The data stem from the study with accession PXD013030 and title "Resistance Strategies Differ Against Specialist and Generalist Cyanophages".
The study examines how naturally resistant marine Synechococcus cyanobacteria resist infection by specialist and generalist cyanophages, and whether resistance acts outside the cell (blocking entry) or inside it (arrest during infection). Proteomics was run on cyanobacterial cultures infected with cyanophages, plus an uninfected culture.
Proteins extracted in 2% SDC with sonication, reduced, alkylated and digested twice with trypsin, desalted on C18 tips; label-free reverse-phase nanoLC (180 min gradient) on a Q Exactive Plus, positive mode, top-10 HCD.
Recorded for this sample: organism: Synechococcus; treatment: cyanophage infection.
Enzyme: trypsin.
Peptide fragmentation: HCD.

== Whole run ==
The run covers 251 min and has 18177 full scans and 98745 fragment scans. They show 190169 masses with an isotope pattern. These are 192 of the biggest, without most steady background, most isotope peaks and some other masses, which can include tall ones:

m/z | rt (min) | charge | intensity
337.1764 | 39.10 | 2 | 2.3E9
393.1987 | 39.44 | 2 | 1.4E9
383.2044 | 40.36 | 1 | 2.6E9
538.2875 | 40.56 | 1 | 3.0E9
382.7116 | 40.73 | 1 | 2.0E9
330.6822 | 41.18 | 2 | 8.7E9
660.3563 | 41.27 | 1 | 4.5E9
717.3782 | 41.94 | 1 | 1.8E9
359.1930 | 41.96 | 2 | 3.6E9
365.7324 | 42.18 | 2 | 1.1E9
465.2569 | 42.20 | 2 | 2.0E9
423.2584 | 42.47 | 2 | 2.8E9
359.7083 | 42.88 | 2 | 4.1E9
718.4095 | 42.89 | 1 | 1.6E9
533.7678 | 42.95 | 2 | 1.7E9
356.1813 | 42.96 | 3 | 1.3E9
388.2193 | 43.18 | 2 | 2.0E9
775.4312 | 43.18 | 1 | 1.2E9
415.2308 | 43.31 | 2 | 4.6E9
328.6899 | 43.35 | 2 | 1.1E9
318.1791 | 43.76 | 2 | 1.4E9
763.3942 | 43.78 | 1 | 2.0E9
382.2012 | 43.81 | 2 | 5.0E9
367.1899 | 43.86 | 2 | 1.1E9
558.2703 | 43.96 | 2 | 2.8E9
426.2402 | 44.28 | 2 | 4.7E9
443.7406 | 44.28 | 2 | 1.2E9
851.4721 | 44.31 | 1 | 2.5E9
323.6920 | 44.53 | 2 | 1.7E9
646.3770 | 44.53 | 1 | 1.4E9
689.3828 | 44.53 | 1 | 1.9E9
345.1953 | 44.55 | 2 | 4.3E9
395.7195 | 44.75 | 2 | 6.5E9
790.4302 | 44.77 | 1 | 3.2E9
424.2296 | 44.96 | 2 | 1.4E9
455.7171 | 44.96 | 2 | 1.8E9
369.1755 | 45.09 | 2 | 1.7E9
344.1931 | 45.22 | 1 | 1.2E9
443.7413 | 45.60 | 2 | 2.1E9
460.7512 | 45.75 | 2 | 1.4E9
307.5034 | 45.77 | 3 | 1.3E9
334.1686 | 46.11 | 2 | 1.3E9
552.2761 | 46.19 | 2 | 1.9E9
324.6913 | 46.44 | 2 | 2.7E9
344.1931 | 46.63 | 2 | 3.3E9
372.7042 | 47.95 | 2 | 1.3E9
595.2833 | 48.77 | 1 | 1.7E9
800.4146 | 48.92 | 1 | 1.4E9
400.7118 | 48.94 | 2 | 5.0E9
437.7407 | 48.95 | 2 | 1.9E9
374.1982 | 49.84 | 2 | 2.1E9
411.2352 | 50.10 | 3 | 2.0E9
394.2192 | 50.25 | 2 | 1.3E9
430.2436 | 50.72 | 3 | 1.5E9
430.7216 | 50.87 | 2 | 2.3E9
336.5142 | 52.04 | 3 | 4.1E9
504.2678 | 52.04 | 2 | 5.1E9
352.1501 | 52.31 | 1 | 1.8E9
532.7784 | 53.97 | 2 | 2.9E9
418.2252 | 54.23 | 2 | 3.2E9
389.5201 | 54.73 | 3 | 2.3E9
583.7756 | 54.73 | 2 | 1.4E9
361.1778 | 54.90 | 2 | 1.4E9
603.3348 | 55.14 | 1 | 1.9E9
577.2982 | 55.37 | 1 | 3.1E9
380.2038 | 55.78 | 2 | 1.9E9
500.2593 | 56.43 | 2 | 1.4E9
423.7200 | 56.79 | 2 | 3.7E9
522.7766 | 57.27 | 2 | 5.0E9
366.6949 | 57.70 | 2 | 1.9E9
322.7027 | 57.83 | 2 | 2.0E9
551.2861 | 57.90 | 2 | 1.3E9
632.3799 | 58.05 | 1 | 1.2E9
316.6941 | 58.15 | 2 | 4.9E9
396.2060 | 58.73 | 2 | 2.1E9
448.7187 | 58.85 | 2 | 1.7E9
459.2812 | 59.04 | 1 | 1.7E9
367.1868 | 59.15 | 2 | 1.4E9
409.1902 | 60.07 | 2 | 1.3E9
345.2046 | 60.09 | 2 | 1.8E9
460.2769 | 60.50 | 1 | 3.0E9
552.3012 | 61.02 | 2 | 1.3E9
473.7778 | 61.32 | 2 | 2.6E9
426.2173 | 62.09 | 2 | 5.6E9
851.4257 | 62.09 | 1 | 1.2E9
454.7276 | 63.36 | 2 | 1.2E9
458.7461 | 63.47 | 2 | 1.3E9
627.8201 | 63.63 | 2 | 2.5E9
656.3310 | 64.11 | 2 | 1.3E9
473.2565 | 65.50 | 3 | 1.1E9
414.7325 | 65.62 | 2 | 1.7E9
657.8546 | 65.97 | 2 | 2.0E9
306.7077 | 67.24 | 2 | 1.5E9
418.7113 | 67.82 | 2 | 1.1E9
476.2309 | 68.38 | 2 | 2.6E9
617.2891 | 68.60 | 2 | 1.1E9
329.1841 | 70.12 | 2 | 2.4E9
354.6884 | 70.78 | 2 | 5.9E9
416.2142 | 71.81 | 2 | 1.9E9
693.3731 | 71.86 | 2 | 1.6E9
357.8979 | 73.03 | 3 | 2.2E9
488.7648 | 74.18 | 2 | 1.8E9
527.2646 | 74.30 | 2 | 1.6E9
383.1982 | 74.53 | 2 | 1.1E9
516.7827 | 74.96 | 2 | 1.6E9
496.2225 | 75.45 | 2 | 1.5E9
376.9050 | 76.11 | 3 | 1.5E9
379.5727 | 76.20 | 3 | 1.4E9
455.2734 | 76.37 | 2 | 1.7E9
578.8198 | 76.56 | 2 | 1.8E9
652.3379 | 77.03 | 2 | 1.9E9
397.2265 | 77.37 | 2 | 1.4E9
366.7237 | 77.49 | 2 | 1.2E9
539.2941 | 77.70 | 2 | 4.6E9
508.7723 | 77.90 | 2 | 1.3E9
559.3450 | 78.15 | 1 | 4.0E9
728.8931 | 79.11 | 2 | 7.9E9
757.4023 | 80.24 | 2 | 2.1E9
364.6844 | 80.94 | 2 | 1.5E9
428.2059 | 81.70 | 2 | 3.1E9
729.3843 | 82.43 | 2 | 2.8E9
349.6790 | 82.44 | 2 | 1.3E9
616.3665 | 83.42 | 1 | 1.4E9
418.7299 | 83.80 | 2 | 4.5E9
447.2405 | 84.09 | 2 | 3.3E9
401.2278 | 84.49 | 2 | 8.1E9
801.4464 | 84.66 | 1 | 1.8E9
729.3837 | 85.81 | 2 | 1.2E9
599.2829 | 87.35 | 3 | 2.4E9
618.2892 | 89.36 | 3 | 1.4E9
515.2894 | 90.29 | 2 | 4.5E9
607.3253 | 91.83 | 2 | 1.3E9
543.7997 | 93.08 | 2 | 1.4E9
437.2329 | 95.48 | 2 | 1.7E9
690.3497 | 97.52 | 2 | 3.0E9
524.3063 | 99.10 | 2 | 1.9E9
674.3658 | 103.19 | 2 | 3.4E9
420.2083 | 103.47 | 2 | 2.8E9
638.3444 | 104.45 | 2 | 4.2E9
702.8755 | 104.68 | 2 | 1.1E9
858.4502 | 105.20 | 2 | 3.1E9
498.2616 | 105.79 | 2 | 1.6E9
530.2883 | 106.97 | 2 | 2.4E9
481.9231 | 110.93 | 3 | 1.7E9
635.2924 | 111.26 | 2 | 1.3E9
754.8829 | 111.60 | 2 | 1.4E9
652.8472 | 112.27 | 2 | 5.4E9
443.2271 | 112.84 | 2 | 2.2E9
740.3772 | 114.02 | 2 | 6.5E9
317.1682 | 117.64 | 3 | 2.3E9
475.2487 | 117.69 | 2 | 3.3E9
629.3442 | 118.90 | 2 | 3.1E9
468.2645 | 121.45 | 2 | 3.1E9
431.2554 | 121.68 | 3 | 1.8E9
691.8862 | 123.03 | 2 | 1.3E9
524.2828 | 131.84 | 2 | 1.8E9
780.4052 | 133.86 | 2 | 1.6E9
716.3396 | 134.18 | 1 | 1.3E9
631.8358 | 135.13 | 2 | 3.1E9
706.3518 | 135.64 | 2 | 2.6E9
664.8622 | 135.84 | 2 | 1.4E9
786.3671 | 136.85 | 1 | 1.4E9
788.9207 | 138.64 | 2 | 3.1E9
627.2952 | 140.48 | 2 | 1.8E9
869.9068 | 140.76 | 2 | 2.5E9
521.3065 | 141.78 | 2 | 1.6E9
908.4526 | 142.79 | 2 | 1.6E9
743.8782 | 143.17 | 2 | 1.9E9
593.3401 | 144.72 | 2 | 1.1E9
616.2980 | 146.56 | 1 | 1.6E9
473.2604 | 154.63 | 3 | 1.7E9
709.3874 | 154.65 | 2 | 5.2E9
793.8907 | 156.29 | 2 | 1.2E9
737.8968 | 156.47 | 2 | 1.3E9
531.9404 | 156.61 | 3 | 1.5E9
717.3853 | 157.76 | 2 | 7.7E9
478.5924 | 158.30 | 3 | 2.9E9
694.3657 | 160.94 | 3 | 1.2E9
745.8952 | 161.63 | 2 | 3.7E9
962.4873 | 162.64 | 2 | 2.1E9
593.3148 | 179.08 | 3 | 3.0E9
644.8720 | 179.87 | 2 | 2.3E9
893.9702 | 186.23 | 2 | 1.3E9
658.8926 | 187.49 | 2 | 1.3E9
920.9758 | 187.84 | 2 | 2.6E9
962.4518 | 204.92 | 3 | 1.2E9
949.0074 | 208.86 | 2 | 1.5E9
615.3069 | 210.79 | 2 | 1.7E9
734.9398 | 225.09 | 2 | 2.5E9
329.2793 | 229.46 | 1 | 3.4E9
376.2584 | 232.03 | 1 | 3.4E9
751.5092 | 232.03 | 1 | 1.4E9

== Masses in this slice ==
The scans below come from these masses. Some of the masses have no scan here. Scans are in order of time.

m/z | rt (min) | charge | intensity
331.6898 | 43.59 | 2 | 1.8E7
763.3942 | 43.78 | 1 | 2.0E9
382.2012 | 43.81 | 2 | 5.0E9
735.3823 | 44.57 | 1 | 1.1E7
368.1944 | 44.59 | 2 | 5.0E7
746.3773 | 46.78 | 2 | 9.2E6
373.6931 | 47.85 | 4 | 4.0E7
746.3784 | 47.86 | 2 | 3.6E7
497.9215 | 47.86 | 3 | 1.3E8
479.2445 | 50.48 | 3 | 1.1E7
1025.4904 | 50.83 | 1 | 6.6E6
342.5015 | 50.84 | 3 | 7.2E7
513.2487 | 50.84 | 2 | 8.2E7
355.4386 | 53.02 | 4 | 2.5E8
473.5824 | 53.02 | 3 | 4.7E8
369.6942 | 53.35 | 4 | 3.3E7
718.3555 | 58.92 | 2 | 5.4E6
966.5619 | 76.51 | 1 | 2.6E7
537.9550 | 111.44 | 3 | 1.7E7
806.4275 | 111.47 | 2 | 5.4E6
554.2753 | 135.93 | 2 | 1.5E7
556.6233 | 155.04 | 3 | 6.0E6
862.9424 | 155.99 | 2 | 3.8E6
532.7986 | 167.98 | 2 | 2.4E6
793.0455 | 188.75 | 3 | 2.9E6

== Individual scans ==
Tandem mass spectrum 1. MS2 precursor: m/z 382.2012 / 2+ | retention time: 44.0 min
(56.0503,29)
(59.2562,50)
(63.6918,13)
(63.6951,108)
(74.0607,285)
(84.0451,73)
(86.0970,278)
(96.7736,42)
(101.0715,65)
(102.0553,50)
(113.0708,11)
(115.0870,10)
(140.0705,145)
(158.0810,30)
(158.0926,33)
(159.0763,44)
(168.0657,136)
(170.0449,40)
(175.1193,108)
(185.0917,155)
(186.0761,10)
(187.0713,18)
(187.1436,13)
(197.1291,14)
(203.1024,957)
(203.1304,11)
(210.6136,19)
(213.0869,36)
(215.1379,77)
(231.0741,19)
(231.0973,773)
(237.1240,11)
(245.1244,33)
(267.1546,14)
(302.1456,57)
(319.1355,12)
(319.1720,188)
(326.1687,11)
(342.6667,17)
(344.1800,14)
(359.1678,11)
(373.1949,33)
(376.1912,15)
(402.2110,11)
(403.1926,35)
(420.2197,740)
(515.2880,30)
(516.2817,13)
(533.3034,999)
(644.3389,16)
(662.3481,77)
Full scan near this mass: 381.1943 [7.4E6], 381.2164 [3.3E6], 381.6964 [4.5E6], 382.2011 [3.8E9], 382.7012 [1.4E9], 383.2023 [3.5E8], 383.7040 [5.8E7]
Peak assignments: y5 533.3034; a2 203.1024; b2 231.0973; y4 420.2197; a1 74.0607; L/I immonium 86.0970; y3 319.1720; y1 175.1193; internal-IT 215.1379; y6 662.3481; E-H2O immonium 84.0451; y3-NH3 302.1456; E immonium 102.0553; internal-TG 159.0763; b2-H2O 213.0869; y4-NH3 403.1926; y2-NH3 245.1244; parent-H2O++ 373.1949; y1-NH3 158.0926; y5-H2O 515.2880; y4++ 210.6136; y6-H2O 644.3389; y5++ 267.1546; internal-IT-H2O 197.1291; b3 344.1800; internal-IT-CO 187.1436; y5-NH3 516.2817; y4-H2O 402.2110; b3-H2O 326.1687
Candidates, best first:
1) TEITGSR (0.99)

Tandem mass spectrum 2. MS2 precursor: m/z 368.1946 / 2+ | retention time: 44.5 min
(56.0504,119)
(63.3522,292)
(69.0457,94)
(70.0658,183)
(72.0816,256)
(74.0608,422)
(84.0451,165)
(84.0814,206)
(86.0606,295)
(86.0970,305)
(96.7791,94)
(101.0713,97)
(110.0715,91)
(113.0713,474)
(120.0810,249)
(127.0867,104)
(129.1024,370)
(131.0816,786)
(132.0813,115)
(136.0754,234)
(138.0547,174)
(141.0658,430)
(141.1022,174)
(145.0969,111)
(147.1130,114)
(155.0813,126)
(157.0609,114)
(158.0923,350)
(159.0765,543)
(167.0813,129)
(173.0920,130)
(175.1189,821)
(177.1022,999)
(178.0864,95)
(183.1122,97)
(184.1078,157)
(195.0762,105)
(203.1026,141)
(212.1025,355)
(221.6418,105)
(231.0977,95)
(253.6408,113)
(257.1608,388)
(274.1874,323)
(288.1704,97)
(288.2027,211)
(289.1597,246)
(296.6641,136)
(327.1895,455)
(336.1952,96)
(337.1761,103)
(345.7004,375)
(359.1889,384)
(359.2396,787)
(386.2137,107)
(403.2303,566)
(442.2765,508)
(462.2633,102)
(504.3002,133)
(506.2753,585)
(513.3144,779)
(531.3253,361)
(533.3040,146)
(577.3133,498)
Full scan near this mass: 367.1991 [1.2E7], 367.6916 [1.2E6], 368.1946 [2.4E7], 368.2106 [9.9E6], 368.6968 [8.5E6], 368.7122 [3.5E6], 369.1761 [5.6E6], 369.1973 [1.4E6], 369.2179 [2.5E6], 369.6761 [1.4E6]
Peak assignments: y1 175.1189; y3 359.2396; a2 131.0816; y5-CH4SO 513.3144; y4 506.2753; b2 159.0765; y4-CH4SO 442.2765; y5 577.3133; b2-H2O 141.0658; T immonium 74.0608; y5-CH4SO++ 257.1608; parent-H2O++ 359.1889; b3-H2O 212.1025; y1-NH3 158.0923; L/I immonium 86.0970; y5++ 289.1597; y2 288.2027; y4++ 253.6408; y4-CH4SO++ 221.6418; parent-CH4SO++ 336.1952
Candidates, best first:
1) GTAM(ox)ALR (0.98)

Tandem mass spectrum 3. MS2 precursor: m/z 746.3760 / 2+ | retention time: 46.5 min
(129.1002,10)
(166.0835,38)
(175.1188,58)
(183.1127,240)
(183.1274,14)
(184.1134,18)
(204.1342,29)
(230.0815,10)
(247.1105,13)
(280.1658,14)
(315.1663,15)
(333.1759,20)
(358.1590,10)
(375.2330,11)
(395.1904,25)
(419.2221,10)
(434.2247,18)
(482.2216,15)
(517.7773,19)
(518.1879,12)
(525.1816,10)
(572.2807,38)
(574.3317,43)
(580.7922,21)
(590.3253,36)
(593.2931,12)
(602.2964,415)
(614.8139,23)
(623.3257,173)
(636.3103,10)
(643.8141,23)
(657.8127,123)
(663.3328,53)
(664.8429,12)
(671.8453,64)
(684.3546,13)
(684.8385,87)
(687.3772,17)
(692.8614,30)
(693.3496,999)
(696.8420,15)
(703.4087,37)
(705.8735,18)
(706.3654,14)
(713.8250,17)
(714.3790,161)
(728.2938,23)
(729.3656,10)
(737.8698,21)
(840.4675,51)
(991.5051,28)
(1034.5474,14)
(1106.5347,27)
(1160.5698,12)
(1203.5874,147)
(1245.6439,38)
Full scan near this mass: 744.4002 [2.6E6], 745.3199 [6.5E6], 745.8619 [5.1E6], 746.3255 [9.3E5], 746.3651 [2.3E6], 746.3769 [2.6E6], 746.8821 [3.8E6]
Peak assignments: b2-CH4SO 183.1127; y10++ 623.3257; parent-CH4SO++ 714.3790; y1 175.1188; y7 840.4675; y10 1245.6439; y6 703.4087; y5 590.3253; y10-NH3++ 614.8139; parent-NH3++ 737.8698; y8++ 517.7773; y11++ 696.8420; b3-CH4SO 280.1658; y8 1034.5474; b2 247.1105; y11-CH4SO++ 664.8429; y3 375.2330
Candidates, best first:
1) VM(ox)PNH(cam)HLSQTVR (0.40)

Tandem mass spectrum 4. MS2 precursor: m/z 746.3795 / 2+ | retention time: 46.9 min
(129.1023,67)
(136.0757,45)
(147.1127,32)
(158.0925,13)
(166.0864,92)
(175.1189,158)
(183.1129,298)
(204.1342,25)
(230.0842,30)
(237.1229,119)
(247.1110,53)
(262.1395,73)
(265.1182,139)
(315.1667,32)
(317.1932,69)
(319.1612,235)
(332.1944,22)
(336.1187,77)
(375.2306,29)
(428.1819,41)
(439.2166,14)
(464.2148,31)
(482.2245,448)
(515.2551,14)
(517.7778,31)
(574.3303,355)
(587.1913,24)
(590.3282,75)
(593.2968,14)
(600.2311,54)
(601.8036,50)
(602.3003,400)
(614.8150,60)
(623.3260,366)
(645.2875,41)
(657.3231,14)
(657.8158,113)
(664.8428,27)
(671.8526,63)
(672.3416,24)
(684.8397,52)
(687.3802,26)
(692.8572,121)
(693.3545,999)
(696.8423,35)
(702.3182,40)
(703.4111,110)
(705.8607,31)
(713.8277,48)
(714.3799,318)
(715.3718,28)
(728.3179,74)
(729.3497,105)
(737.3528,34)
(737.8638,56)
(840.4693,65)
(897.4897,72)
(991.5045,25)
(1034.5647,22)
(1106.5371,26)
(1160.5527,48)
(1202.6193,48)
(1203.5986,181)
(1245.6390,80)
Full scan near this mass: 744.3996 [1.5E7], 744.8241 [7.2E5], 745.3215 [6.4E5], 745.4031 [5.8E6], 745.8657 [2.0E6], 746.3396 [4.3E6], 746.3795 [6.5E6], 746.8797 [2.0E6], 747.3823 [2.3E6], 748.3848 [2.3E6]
Peak assignments: y10++ 623.3260; parent-CH4SO++ 714.3799; b2-CH4SO 183.1129; y1 175.1189; y6 703.4111; y10 1245.6390; y5 590.3282; y7 840.4693; y10-NH3++ 614.8150; parent-NH3++ 737.8638; b2 247.1110; y11++ 696.8423; y8++ 517.7778; y3 375.2306; y11-CH4SO++ 664.8428; y1-NH3 158.0925
Candidates, best first:
1) VM(ox)PNH(cam)HLSQTVR (0.40)
2) VM(ox)PNHH(cam)LSQTVR (0.35)
Localization is not certain.

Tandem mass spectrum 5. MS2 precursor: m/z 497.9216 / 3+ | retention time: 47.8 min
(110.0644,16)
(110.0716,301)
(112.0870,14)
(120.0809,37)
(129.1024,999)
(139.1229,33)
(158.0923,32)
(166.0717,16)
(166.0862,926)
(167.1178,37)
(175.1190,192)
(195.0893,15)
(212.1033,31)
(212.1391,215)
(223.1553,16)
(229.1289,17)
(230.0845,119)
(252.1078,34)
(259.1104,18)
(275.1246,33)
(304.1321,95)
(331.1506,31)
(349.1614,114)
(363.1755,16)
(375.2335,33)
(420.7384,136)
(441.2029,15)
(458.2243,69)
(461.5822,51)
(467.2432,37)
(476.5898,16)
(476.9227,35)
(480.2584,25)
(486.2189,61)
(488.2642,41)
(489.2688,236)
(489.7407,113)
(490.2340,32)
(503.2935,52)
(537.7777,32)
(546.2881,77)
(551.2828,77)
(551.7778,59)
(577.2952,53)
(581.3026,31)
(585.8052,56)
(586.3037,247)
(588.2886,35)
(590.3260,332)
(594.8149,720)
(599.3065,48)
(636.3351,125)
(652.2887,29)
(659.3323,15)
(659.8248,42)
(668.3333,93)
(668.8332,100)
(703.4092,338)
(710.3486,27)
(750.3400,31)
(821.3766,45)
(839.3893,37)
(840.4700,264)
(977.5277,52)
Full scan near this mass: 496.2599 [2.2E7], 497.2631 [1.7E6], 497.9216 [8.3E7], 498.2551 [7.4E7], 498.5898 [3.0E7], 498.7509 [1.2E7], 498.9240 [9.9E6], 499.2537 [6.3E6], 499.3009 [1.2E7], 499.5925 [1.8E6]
Peak assignments: a1 129.1024; y10++ 594.8149; y6 703.4092; y5 590.3260; H immonium 110.0716; y7 840.4700; y10-NH3++ 586.3037; y8++ 489.2688; y1 175.1190; y7++ 420.7384; y11-CH4SO++ 636.3351; internal-PNH 349.1614; y11++ M+1 668.8332; b2 304.1321; y11++ 668.3333; y9++ 546.2881; internal-PNHH 486.2189; y10-H2O++ 585.8052; y4 503.2935; y8 977.5277; internal-PNHHL 599.3065; y11-NH3++ 659.8248; b5-CH4SO 588.2886; internal-NH 252.1078; y3 375.2335; internal-HH 275.1246; y9-NH3++ 537.7777; y1-NH3 158.0923; internal-PN 212.1033; b5 652.2887; y8-H2O++ 480.2584; parent-CH4SO+++ 476.5898; R-NH3 immonium 112.0870
Candidates, best first:
1) (cam)-VM(ox)PNHHLSQTVR (0.85)

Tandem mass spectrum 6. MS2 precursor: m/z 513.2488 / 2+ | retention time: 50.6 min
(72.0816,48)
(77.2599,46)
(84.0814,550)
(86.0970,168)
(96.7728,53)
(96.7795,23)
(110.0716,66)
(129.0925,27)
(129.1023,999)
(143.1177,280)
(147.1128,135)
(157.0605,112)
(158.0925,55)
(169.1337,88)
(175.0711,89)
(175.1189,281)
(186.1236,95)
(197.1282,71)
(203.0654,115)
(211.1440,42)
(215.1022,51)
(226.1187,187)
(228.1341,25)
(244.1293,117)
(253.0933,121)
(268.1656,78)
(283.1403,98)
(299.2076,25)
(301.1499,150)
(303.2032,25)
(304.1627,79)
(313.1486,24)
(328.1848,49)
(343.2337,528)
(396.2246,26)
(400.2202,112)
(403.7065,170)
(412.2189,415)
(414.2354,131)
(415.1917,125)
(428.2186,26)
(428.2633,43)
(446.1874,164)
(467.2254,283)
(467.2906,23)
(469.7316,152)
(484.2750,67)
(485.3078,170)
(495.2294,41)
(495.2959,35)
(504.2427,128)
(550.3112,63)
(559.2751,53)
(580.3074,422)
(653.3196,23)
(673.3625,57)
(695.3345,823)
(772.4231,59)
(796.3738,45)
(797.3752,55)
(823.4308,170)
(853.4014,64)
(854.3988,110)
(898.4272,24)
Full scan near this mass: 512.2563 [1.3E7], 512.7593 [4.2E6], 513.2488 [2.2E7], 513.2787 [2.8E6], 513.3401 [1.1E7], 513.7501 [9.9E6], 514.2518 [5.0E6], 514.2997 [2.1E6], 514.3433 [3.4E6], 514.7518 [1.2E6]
Peak assignments: y5 695.3345; K-NH3 immonium 84.0814; y4 580.3074; y6++ 412.2189; y3 467.2254; y1 175.1189; y6-NH3++ 403.7065; y6 823.4308; L/I immonium 86.0970; b4 446.1874; y7++ 469.7316; parent-H2O++ 504.2427; b2 203.0654; a2 175.0711; y2 304.1627; y1-NH3 158.0925; b5 559.2751; b3-H2O 313.1486
Candidates, best first:
1) SDKDLYER (0.99)

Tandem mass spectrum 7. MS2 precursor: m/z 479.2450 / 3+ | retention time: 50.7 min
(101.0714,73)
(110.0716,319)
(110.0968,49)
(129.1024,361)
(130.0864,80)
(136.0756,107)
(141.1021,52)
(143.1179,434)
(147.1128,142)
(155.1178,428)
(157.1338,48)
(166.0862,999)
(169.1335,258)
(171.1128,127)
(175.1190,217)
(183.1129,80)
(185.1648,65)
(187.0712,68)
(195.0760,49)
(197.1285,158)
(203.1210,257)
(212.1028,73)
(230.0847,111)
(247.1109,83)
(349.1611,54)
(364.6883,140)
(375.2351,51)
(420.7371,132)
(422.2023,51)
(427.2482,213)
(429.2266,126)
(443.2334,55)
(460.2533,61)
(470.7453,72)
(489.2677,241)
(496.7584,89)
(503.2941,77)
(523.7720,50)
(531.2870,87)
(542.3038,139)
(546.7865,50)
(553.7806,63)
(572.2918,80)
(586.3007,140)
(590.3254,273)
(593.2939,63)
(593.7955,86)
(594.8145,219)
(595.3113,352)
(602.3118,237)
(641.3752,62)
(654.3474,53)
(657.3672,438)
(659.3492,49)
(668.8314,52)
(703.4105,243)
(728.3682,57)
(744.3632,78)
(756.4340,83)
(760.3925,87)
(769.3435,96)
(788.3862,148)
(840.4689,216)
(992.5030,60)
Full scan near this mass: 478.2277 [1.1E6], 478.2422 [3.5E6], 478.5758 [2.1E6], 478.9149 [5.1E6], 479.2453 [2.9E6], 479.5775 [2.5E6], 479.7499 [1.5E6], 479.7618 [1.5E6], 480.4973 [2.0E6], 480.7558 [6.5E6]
Relative to scan 5, the neutral mass is about 56.03 Da lighter. Recurring here: that scan's y1, y3, y4, y5, y6, y7, y7++ and y8++.
Peak assignments: y10++ 595.3113; H immonium 110.0716; y5 590.3254; y6 703.4105; y8++ 489.2677; y1 175.1190; y7 840.4689; y10-H2O++ 586.3007; y7++ 420.7371; b2 247.1109; b2-CH4SO 183.1129; y4 503.2941; Q immonium 101.0714; y11++ 668.8314; y3 375.2351; y9++ 546.7865
Candidates, best first:
1) VM(ox)PN(deam)HHLSQTVR (0.85)

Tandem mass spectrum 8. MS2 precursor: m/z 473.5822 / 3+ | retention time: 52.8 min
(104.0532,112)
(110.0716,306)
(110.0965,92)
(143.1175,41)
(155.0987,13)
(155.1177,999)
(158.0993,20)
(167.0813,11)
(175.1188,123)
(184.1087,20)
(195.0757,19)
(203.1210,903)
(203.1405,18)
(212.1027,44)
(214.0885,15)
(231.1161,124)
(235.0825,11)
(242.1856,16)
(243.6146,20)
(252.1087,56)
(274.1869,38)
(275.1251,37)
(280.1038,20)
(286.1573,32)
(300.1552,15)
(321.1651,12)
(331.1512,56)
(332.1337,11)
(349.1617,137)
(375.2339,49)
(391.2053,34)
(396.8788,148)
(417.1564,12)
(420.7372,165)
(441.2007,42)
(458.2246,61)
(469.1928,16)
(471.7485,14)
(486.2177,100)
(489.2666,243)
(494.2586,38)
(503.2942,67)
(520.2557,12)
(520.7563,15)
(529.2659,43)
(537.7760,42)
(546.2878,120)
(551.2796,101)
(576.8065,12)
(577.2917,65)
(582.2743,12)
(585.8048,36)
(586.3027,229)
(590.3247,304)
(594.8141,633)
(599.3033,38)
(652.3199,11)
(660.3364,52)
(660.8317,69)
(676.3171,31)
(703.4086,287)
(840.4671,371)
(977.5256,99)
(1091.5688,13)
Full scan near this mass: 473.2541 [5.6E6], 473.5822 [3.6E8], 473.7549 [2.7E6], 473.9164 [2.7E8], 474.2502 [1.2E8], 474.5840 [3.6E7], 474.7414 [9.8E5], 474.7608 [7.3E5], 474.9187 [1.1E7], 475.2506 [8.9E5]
Against scan 5, the neutral mass is about 73.02 Da lighter. Recurring here: scan 5's y5, y6, y7, y7++, y8, y8++, y9++ and y10++. Moved by the same mass: scan 5's b2 to 231.1161.
Peak assignments: a2 203.1210; y10++ 594.8141; y7 840.4671; H immonium 110.0716; y5 590.3247; y6 703.4086; y8++ 489.2666; y10-NH3++ 586.3027; y7++ 420.7372; y10+++ 396.8788; internal-PNH 349.1617; b2 231.1161; y1 175.1188; y9++ 546.2878; M immonium 104.0532; internal-PNHH 486.2177; y8 977.5256; y4 503.2942; internal-NH 252.1087; y11++ 660.3364; y3 375.2339; internal-PN 212.1027; y9-NH3++ 537.7760; y2 274.1869; internal-PNHHL 599.3033; internal-HH 275.1251; y10-H2O++ 585.8048; internal-PN-CO 184.1087; y9 1091.5688
Candidates, best first:
1) VMPNHHLSQTVR (0.99)

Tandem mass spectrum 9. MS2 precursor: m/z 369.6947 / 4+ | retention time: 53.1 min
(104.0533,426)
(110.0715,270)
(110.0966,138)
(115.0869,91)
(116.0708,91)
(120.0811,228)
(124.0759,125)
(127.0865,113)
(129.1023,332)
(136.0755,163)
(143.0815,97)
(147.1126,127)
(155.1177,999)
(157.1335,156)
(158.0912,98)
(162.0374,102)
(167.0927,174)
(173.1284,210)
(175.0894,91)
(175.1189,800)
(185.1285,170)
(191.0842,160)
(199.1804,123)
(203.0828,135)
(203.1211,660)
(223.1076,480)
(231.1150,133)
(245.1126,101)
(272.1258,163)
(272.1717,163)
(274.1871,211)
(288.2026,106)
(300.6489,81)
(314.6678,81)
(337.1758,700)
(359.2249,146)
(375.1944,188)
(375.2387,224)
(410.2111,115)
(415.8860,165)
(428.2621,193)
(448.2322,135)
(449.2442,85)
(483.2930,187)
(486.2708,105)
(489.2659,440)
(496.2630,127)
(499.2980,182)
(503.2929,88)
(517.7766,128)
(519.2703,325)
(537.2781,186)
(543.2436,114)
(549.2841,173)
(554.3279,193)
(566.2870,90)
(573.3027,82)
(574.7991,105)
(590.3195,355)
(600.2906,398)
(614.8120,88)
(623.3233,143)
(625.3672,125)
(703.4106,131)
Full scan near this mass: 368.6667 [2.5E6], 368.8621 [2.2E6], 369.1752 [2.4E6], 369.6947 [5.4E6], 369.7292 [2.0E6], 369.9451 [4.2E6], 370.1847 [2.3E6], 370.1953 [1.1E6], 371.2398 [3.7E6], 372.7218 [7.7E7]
Against scan 8, the neutral mass is about 57.02 Da heavier. Shared peaks include scan 8's b2, y1, y2, y3, y4, y5 and y6. Moved by the same mass, divided by the ion's charge: scan 8's y7++ to 449.2442, y8++ to 517.7766, y9++ to 574.7991, y10++ to 623.3233, y10+++ to 415.8860.
Peak assignments: y1 175.1189; a2 203.1211; M immonium 104.0533; y5 590.3195; H immonium 110.0715; y3 375.2387; y2 274.1871; y10+++ 415.8860; y10++ 623.3233; b2 231.1150; y6 703.4106; y8++ 517.7766; internal-PNHH(cam) 543.2436; y4-NH3 486.2708; y9++ 574.7991; y1-NH3 158.0912; y9-NH3++ 566.2870; y10-NH3++ 614.8120; y4 503.2929; y7++ 449.2442; y5-NH3 573.3027
Candidates, best first:
1) VMPNHH(cam)LSQTVR (0.60)
2) VMPNH(cam)HLSQTVR (0.15)
Localization is not certain.

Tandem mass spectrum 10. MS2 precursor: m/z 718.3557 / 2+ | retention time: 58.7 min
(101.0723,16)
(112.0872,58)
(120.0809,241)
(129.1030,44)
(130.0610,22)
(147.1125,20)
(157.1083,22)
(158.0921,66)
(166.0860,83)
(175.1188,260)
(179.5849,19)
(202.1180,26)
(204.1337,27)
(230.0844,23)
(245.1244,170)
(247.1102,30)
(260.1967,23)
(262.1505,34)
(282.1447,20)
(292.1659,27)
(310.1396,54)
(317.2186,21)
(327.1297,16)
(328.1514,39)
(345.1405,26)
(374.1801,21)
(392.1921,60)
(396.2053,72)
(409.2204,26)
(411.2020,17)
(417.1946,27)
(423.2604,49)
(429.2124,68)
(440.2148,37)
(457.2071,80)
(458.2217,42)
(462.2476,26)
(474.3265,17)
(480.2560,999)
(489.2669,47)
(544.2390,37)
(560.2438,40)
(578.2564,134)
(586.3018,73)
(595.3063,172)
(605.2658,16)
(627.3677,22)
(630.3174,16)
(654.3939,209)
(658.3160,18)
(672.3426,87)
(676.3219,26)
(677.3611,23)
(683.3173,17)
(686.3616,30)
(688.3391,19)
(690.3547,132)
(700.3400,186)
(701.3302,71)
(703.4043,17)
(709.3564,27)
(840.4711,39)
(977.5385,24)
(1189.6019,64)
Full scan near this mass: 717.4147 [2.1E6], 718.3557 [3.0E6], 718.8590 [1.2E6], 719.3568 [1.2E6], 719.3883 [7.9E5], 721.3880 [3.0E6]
Peak assignments: y8-H2O++ 480.2560; y1 175.1188; y10++ 595.3063; y10-H2O++ 586.3018; y1-NH3 158.0921; y10 1189.6019; R-NH3 immonium 112.0872; y8++ 489.2669; y7 840.4711; b2 247.1102; parent-CH4SO++ 686.3616; parent-H2O++ 709.3564; y8 977.5385; y1-H2O 157.1083; y6 703.4043; Q immonium 101.0723
Candidates, best first:
1) VM(ox)PN(deam)HHLSQTVR (0.30)

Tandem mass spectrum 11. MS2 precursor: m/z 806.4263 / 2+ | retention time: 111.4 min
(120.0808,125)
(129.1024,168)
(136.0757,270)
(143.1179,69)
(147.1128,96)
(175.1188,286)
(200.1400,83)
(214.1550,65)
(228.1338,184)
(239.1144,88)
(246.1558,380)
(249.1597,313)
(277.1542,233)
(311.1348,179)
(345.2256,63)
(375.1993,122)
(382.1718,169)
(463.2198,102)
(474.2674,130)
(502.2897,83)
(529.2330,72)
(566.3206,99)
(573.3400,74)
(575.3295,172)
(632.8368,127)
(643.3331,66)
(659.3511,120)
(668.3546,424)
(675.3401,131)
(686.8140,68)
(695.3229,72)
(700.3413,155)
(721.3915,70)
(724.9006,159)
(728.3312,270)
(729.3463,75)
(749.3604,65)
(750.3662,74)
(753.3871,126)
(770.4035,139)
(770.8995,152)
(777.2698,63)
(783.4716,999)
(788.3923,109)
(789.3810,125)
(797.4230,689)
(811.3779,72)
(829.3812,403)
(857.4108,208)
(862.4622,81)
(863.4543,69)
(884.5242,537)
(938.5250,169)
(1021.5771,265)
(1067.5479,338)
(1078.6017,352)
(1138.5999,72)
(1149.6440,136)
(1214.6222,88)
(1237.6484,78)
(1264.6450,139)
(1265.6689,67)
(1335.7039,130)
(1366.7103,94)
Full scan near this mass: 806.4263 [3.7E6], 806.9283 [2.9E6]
Peak assignments: y7 783.4716; parent-H2O++ 797.4230; y8 884.5242; y13++ 668.3546; b8 829.3812; y2 246.1558; y10 1078.6017; a2 249.1597; y1 175.1188; Y immonium 136.0757; b7 728.3312; y9 1021.5771; b2 277.1542; y11++ 575.3295; y14++ 724.9006; a7 700.3413; y12 1264.6450; y11 1149.6440; y4 474.2674; y13 1335.7039; y12++ 632.8368; y3 375.1993; y13-H2O++ 659.3511; b4 463.2198; y11-H2O++ 566.3206; b13 1366.7103; internal-HT 239.1144; y9-H2O++ 502.2897; b12 1237.6484; y5 573.3400; b8-H2O 811.3779; b11 1138.5999
Candidates, best first:
1) YLADAGHTPIVVEAR (0.99)

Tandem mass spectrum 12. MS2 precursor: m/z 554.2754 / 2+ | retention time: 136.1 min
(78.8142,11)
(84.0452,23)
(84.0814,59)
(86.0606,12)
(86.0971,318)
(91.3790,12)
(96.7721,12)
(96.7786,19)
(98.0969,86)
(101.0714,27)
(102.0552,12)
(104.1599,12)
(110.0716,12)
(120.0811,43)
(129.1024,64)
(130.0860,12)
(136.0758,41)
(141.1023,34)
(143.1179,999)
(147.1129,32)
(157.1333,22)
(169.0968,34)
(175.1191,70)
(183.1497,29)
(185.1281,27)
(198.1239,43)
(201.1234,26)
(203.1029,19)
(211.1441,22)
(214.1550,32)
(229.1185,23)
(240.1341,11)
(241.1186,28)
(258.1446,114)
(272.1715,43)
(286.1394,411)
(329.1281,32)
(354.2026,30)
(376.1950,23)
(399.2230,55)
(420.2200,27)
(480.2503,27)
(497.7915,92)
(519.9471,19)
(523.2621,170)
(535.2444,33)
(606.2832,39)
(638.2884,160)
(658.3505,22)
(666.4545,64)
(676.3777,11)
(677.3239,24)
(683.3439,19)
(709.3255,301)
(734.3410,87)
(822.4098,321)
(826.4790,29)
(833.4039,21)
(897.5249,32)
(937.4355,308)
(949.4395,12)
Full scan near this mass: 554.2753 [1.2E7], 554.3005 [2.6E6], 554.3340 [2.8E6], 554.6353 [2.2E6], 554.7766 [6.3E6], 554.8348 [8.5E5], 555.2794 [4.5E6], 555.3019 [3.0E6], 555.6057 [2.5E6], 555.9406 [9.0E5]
Peak assignments: a1 143.1179; b2 286.1394; y7 822.4098; L/I immonium 86.0971; y8 937.4355; y6 709.3255; y4 523.2621; y5 638.2884; a2 258.1446; y1 175.1191; b3 399.2230; F immonium 120.0811; internal-LA 185.1281; internal-DL-CO 201.1234; internal-DL 229.1185; y3 376.1950; internal-LA-CO 157.1333
Candidates, best first:
1) (cam)-IDLADFNSR (0.85)

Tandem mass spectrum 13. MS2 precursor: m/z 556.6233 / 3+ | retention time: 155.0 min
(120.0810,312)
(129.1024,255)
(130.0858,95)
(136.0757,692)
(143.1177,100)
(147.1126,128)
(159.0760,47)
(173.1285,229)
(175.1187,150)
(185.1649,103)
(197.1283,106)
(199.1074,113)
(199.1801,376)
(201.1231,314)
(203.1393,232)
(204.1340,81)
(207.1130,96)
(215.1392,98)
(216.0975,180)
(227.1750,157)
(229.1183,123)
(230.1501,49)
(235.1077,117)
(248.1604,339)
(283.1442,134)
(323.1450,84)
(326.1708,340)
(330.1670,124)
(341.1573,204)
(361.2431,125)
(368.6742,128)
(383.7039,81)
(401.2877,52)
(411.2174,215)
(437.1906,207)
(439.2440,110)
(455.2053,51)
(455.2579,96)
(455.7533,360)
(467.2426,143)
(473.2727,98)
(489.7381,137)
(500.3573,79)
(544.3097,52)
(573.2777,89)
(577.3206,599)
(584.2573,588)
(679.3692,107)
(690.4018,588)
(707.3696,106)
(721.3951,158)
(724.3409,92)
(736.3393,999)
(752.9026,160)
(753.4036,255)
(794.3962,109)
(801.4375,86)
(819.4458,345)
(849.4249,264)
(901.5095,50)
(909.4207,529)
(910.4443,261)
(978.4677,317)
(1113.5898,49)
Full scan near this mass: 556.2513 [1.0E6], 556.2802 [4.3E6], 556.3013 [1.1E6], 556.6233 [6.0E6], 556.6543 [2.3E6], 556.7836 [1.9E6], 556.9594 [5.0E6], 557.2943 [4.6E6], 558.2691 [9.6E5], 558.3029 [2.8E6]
Peak assignments: b6 736.3393; Y immonium 136.0757; y5 577.3206; y6 690.4018; y7 819.4458; y2 248.1604; b8 978.4677; internal-LS 201.1231; F immonium 120.0810; b7 849.4249; y13++ M+1 753.4036; y1-H2O 129.1024; internal-LS-CO 173.1285; y13++ 752.9026; b3 467.2426; b8++ 489.7381; a2 283.1442; y1 147.1126; b6++ 368.6742; y3 361.2431; internal-ELS 330.1670; internal-DI 229.1183; a3 439.2440; y12++ 679.3692; internal-IT-H2O 197.1283; internal-IT 215.1392; y1-NH3 130.0858; y7-H2O 801.4375; y2-H2O 230.1501
Candidates, best first:
1) YFRPGDIELSEITK (0.90)

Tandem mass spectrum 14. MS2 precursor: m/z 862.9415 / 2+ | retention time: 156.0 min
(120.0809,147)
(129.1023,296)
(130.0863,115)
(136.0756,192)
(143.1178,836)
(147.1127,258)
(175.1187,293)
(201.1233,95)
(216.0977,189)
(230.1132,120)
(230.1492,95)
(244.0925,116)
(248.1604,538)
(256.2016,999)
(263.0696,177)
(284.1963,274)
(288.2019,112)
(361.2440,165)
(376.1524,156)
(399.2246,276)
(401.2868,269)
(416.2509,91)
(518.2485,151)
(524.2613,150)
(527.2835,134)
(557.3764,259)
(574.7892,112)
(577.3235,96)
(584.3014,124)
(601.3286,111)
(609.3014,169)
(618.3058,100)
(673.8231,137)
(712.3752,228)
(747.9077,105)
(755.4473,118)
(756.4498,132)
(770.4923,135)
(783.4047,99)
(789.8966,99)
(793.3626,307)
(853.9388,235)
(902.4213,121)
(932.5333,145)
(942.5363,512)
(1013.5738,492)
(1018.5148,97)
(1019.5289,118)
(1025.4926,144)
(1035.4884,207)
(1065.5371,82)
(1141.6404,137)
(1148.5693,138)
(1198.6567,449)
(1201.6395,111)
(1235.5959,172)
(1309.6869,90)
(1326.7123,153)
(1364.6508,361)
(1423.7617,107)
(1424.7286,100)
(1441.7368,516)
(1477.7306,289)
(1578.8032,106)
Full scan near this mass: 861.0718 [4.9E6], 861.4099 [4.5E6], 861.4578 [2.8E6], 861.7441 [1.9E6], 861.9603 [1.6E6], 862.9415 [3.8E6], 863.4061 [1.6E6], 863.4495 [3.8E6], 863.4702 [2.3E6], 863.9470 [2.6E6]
Peak assignments: y2 248.1604; b11 1364.6508; b6 793.3626; y1-H2O 129.1023; b12 1477.7306; y1 147.1127; parent-H2O++ 853.9388; b8 1035.4884; Y immonium 136.0756; b10 1235.5959; b10-H2O++ 609.3014; y3 361.2440; b8++ 518.2485; b3 524.2613; F immonium 120.0809; y8 932.5333; b9 1148.5693; b11-H2O++ 673.8231; y1-NH3 130.0863; b9++ 574.7892; y11 1201.6395; b10++ 618.3058; b13++ 789.8966; y5 577.3235; y2-H2O 230.1492
Candidates, best first:
1) (cam)-YFRPGDIELSEITK (0.25)

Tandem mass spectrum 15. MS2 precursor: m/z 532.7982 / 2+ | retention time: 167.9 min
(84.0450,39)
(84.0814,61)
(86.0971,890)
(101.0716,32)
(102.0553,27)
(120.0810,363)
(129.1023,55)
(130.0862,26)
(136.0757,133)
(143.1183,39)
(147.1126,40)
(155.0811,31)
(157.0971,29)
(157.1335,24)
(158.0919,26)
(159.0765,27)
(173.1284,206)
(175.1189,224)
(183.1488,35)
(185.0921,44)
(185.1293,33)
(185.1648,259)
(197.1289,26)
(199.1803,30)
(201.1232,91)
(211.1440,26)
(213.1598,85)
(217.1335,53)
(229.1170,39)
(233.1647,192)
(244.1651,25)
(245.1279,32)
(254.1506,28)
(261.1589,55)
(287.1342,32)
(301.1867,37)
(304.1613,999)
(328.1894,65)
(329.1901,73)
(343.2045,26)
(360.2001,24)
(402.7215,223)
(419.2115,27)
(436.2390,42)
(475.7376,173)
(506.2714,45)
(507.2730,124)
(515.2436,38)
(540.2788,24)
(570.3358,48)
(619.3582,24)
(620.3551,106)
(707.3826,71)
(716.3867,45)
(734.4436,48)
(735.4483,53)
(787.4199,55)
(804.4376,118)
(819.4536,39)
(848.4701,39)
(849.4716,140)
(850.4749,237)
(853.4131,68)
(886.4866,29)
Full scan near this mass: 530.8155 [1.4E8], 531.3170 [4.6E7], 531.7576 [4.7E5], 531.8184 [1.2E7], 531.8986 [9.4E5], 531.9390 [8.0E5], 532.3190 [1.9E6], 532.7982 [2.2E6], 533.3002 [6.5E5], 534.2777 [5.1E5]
Peak assignments: L/I immonium 86.0971; F immonium 120.0810; y1 175.1189; y7++ 402.7215; a2 233.1647; y4 507.2730; y7 804.4376; y5 620.3551; y6 707.3826; b2 261.1589; y7-NH3 787.4199; Q-NH3 immonium 84.0450; Q immonium 101.0716; y1-NH3 158.0919; y3 360.2001
Candidates, best first:
1) LFPSLFQGR (0.90)

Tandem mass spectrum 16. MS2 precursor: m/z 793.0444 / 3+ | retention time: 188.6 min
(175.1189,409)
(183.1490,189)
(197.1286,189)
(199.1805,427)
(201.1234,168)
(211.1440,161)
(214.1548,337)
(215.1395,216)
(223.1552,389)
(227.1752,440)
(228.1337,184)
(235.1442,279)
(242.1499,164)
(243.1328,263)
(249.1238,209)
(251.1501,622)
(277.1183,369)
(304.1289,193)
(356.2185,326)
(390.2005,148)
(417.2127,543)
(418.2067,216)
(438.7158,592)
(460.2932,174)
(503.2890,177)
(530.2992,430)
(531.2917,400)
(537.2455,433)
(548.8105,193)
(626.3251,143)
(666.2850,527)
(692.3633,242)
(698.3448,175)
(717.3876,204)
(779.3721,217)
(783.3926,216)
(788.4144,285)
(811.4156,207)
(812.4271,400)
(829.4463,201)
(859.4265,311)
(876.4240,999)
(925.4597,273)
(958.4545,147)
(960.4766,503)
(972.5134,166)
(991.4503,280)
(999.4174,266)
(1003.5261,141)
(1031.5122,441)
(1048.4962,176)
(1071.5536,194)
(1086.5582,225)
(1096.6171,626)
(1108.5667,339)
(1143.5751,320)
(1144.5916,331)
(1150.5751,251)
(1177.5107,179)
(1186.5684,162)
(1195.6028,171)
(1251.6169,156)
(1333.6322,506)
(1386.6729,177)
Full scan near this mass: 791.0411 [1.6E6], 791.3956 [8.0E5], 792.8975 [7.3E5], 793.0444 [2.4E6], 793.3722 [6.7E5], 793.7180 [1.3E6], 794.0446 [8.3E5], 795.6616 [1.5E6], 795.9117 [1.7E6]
Peak assignments: y7 876.4240; y7++ 438.7158; y5 666.2850; b2 227.1752; y4 537.2455; a2 199.1805; y1 175.1189; y7-CH4SO 812.4271; b3 356.2185; y8 991.4503; y6 779.3721; b8 829.4463; y10 1177.5107; b13 1386.6729; b4 503.2890; internal-LEF 390.2005
Candidates, best first:
1) LLEFPAGTLEEGEDPLESM(ox)QR (0.99)

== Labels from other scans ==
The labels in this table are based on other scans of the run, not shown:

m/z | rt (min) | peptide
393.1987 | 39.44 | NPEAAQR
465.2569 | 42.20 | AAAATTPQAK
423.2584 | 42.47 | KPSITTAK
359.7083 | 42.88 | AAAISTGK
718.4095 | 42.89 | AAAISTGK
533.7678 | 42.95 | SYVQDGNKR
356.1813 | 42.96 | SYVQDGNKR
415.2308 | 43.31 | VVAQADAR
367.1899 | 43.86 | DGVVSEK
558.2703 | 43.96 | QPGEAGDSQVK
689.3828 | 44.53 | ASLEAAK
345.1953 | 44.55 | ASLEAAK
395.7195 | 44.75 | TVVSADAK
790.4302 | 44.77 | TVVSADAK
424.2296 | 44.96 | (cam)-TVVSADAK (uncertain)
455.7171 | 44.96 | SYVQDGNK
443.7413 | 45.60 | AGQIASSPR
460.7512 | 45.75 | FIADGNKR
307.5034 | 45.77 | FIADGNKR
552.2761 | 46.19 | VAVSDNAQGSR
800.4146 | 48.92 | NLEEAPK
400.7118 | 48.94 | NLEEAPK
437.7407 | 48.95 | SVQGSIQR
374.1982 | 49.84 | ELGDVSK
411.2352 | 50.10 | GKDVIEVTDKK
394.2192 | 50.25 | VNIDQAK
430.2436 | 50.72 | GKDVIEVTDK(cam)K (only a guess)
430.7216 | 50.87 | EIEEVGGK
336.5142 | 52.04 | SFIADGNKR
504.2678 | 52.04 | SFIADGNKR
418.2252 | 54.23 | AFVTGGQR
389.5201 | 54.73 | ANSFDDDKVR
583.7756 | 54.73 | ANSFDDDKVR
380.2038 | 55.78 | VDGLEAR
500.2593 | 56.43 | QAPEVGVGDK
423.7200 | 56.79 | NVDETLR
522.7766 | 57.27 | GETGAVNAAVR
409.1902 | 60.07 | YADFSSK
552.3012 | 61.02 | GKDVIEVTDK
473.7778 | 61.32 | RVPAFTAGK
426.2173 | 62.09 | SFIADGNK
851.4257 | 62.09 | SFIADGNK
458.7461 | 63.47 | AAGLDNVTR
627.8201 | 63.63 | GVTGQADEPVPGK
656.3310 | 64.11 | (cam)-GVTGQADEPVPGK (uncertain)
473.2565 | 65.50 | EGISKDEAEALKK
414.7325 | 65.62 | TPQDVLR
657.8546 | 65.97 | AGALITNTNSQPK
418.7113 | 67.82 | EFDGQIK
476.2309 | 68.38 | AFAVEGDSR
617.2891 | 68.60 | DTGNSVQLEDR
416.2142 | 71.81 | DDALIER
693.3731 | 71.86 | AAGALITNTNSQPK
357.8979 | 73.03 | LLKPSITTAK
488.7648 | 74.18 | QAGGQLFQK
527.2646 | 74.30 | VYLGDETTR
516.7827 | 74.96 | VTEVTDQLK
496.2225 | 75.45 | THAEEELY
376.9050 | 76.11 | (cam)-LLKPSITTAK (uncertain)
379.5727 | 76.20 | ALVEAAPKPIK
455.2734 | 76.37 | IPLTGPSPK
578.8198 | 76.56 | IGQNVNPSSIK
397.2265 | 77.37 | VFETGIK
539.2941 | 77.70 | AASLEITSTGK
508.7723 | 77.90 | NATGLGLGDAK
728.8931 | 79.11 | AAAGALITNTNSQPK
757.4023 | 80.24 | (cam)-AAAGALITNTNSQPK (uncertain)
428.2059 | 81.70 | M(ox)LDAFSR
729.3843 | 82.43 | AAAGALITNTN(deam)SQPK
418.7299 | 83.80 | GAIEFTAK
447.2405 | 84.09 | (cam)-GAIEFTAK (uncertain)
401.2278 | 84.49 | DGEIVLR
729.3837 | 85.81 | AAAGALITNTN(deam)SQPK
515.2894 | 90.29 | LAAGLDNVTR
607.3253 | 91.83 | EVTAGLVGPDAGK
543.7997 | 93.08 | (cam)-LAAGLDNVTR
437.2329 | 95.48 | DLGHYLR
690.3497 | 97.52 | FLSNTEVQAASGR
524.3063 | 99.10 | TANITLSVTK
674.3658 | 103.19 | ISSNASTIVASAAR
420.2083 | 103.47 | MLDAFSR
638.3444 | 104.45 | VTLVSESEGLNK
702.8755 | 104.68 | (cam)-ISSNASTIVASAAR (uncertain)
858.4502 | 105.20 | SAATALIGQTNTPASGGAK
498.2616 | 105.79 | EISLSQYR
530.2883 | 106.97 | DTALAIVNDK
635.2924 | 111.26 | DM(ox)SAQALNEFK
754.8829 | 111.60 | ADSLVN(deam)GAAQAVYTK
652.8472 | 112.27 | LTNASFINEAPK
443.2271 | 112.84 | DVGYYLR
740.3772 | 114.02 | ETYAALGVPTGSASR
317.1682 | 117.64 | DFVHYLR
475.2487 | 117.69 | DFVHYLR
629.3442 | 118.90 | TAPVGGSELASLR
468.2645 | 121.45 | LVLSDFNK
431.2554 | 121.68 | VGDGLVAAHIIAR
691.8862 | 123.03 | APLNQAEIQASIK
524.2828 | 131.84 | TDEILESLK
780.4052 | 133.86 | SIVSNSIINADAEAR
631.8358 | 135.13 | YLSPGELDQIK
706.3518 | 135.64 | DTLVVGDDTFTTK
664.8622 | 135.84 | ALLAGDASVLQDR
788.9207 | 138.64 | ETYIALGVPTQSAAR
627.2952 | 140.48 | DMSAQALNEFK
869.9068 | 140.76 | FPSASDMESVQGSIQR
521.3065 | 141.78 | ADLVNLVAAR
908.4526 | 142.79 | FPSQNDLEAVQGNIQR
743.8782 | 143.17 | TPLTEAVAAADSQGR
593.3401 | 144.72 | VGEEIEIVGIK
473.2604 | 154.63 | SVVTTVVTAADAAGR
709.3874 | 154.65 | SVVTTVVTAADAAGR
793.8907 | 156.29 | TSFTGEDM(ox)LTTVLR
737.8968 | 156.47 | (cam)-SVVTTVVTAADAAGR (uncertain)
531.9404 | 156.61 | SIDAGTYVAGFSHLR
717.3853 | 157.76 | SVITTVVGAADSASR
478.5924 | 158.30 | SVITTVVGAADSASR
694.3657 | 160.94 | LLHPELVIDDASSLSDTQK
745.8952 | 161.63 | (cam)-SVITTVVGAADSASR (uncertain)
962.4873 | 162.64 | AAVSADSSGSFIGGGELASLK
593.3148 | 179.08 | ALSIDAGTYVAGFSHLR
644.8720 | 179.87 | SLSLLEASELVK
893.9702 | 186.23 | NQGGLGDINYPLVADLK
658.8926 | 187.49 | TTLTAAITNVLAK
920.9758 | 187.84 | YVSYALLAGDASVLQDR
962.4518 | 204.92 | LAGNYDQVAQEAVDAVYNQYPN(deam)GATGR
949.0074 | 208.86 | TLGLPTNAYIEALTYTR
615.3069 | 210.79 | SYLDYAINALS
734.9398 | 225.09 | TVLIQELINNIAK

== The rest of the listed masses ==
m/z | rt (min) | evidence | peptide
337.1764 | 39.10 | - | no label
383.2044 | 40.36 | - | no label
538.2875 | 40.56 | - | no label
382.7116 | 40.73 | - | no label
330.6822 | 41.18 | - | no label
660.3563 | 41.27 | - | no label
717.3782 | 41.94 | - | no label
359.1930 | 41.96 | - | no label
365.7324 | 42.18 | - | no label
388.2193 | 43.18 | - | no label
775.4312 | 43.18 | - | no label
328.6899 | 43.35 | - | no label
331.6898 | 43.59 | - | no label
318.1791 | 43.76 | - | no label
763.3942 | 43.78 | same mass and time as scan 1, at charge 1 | TEITGSR
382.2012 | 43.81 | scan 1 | TEITGSR
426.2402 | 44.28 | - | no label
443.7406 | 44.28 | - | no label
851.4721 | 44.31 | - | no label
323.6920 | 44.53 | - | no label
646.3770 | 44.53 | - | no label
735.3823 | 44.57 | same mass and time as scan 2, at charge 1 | GTAM(ox)ALR
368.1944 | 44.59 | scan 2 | GTAM(ox)ALR
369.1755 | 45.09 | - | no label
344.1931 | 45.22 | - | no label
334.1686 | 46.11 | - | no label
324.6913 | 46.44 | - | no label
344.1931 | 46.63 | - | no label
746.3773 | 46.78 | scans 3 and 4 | VM(ox)PNH(cam)HLSQTVR (only a guess)
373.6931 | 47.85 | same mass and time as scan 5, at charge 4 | (cam)-VM(ox)PNHHLSQTVR
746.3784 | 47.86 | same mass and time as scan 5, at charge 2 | (cam)-VM(ox)PNHHLSQTVR
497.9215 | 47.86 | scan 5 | (cam)-VM(ox)PNHHLSQTVR
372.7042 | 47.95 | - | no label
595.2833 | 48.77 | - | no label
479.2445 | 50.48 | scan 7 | VM(ox)PN(deam)HHLSQTVR
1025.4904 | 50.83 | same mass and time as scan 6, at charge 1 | SDKDLYER
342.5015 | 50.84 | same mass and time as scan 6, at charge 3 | SDKDLYER
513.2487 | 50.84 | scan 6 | SDKDLYER
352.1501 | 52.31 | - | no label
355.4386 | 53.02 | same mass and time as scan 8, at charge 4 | VMPNHHLSQTVR
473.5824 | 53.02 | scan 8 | VMPNHHLSQTVR
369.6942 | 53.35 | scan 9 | VMPNHH(cam)LSQTVR (uncertain)
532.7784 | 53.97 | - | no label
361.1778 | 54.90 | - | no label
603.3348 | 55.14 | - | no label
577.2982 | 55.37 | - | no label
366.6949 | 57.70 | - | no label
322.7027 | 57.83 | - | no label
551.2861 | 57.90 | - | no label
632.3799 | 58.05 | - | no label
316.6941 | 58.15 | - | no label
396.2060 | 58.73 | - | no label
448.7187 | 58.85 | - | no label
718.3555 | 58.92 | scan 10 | VM(ox)PN(deam)HHLSQTVR (only a guess)
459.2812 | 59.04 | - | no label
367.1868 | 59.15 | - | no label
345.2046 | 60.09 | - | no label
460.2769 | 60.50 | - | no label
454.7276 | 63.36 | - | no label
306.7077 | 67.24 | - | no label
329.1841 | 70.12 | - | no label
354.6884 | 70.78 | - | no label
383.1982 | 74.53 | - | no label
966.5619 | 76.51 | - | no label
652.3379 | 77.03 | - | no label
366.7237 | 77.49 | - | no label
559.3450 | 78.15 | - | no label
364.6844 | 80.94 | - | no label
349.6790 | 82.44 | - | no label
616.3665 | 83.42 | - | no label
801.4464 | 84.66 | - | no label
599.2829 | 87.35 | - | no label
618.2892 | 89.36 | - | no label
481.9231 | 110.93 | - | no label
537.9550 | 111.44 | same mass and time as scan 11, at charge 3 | YLADAGHTPIVVEAR
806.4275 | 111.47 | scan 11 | YLADAGHTPIVVEAR
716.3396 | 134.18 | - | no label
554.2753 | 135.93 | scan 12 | (cam)-IDLADFNSR
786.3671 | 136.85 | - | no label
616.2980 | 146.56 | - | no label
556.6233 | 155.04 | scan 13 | YFRPGDIELSEITK
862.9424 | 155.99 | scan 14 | (cam)-YFRPGDIELSEITK (only a guess)
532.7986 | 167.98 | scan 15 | LFPSLFQGR
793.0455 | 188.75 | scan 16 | LLEFPAGTLEEGEDPLESM(ox)QR
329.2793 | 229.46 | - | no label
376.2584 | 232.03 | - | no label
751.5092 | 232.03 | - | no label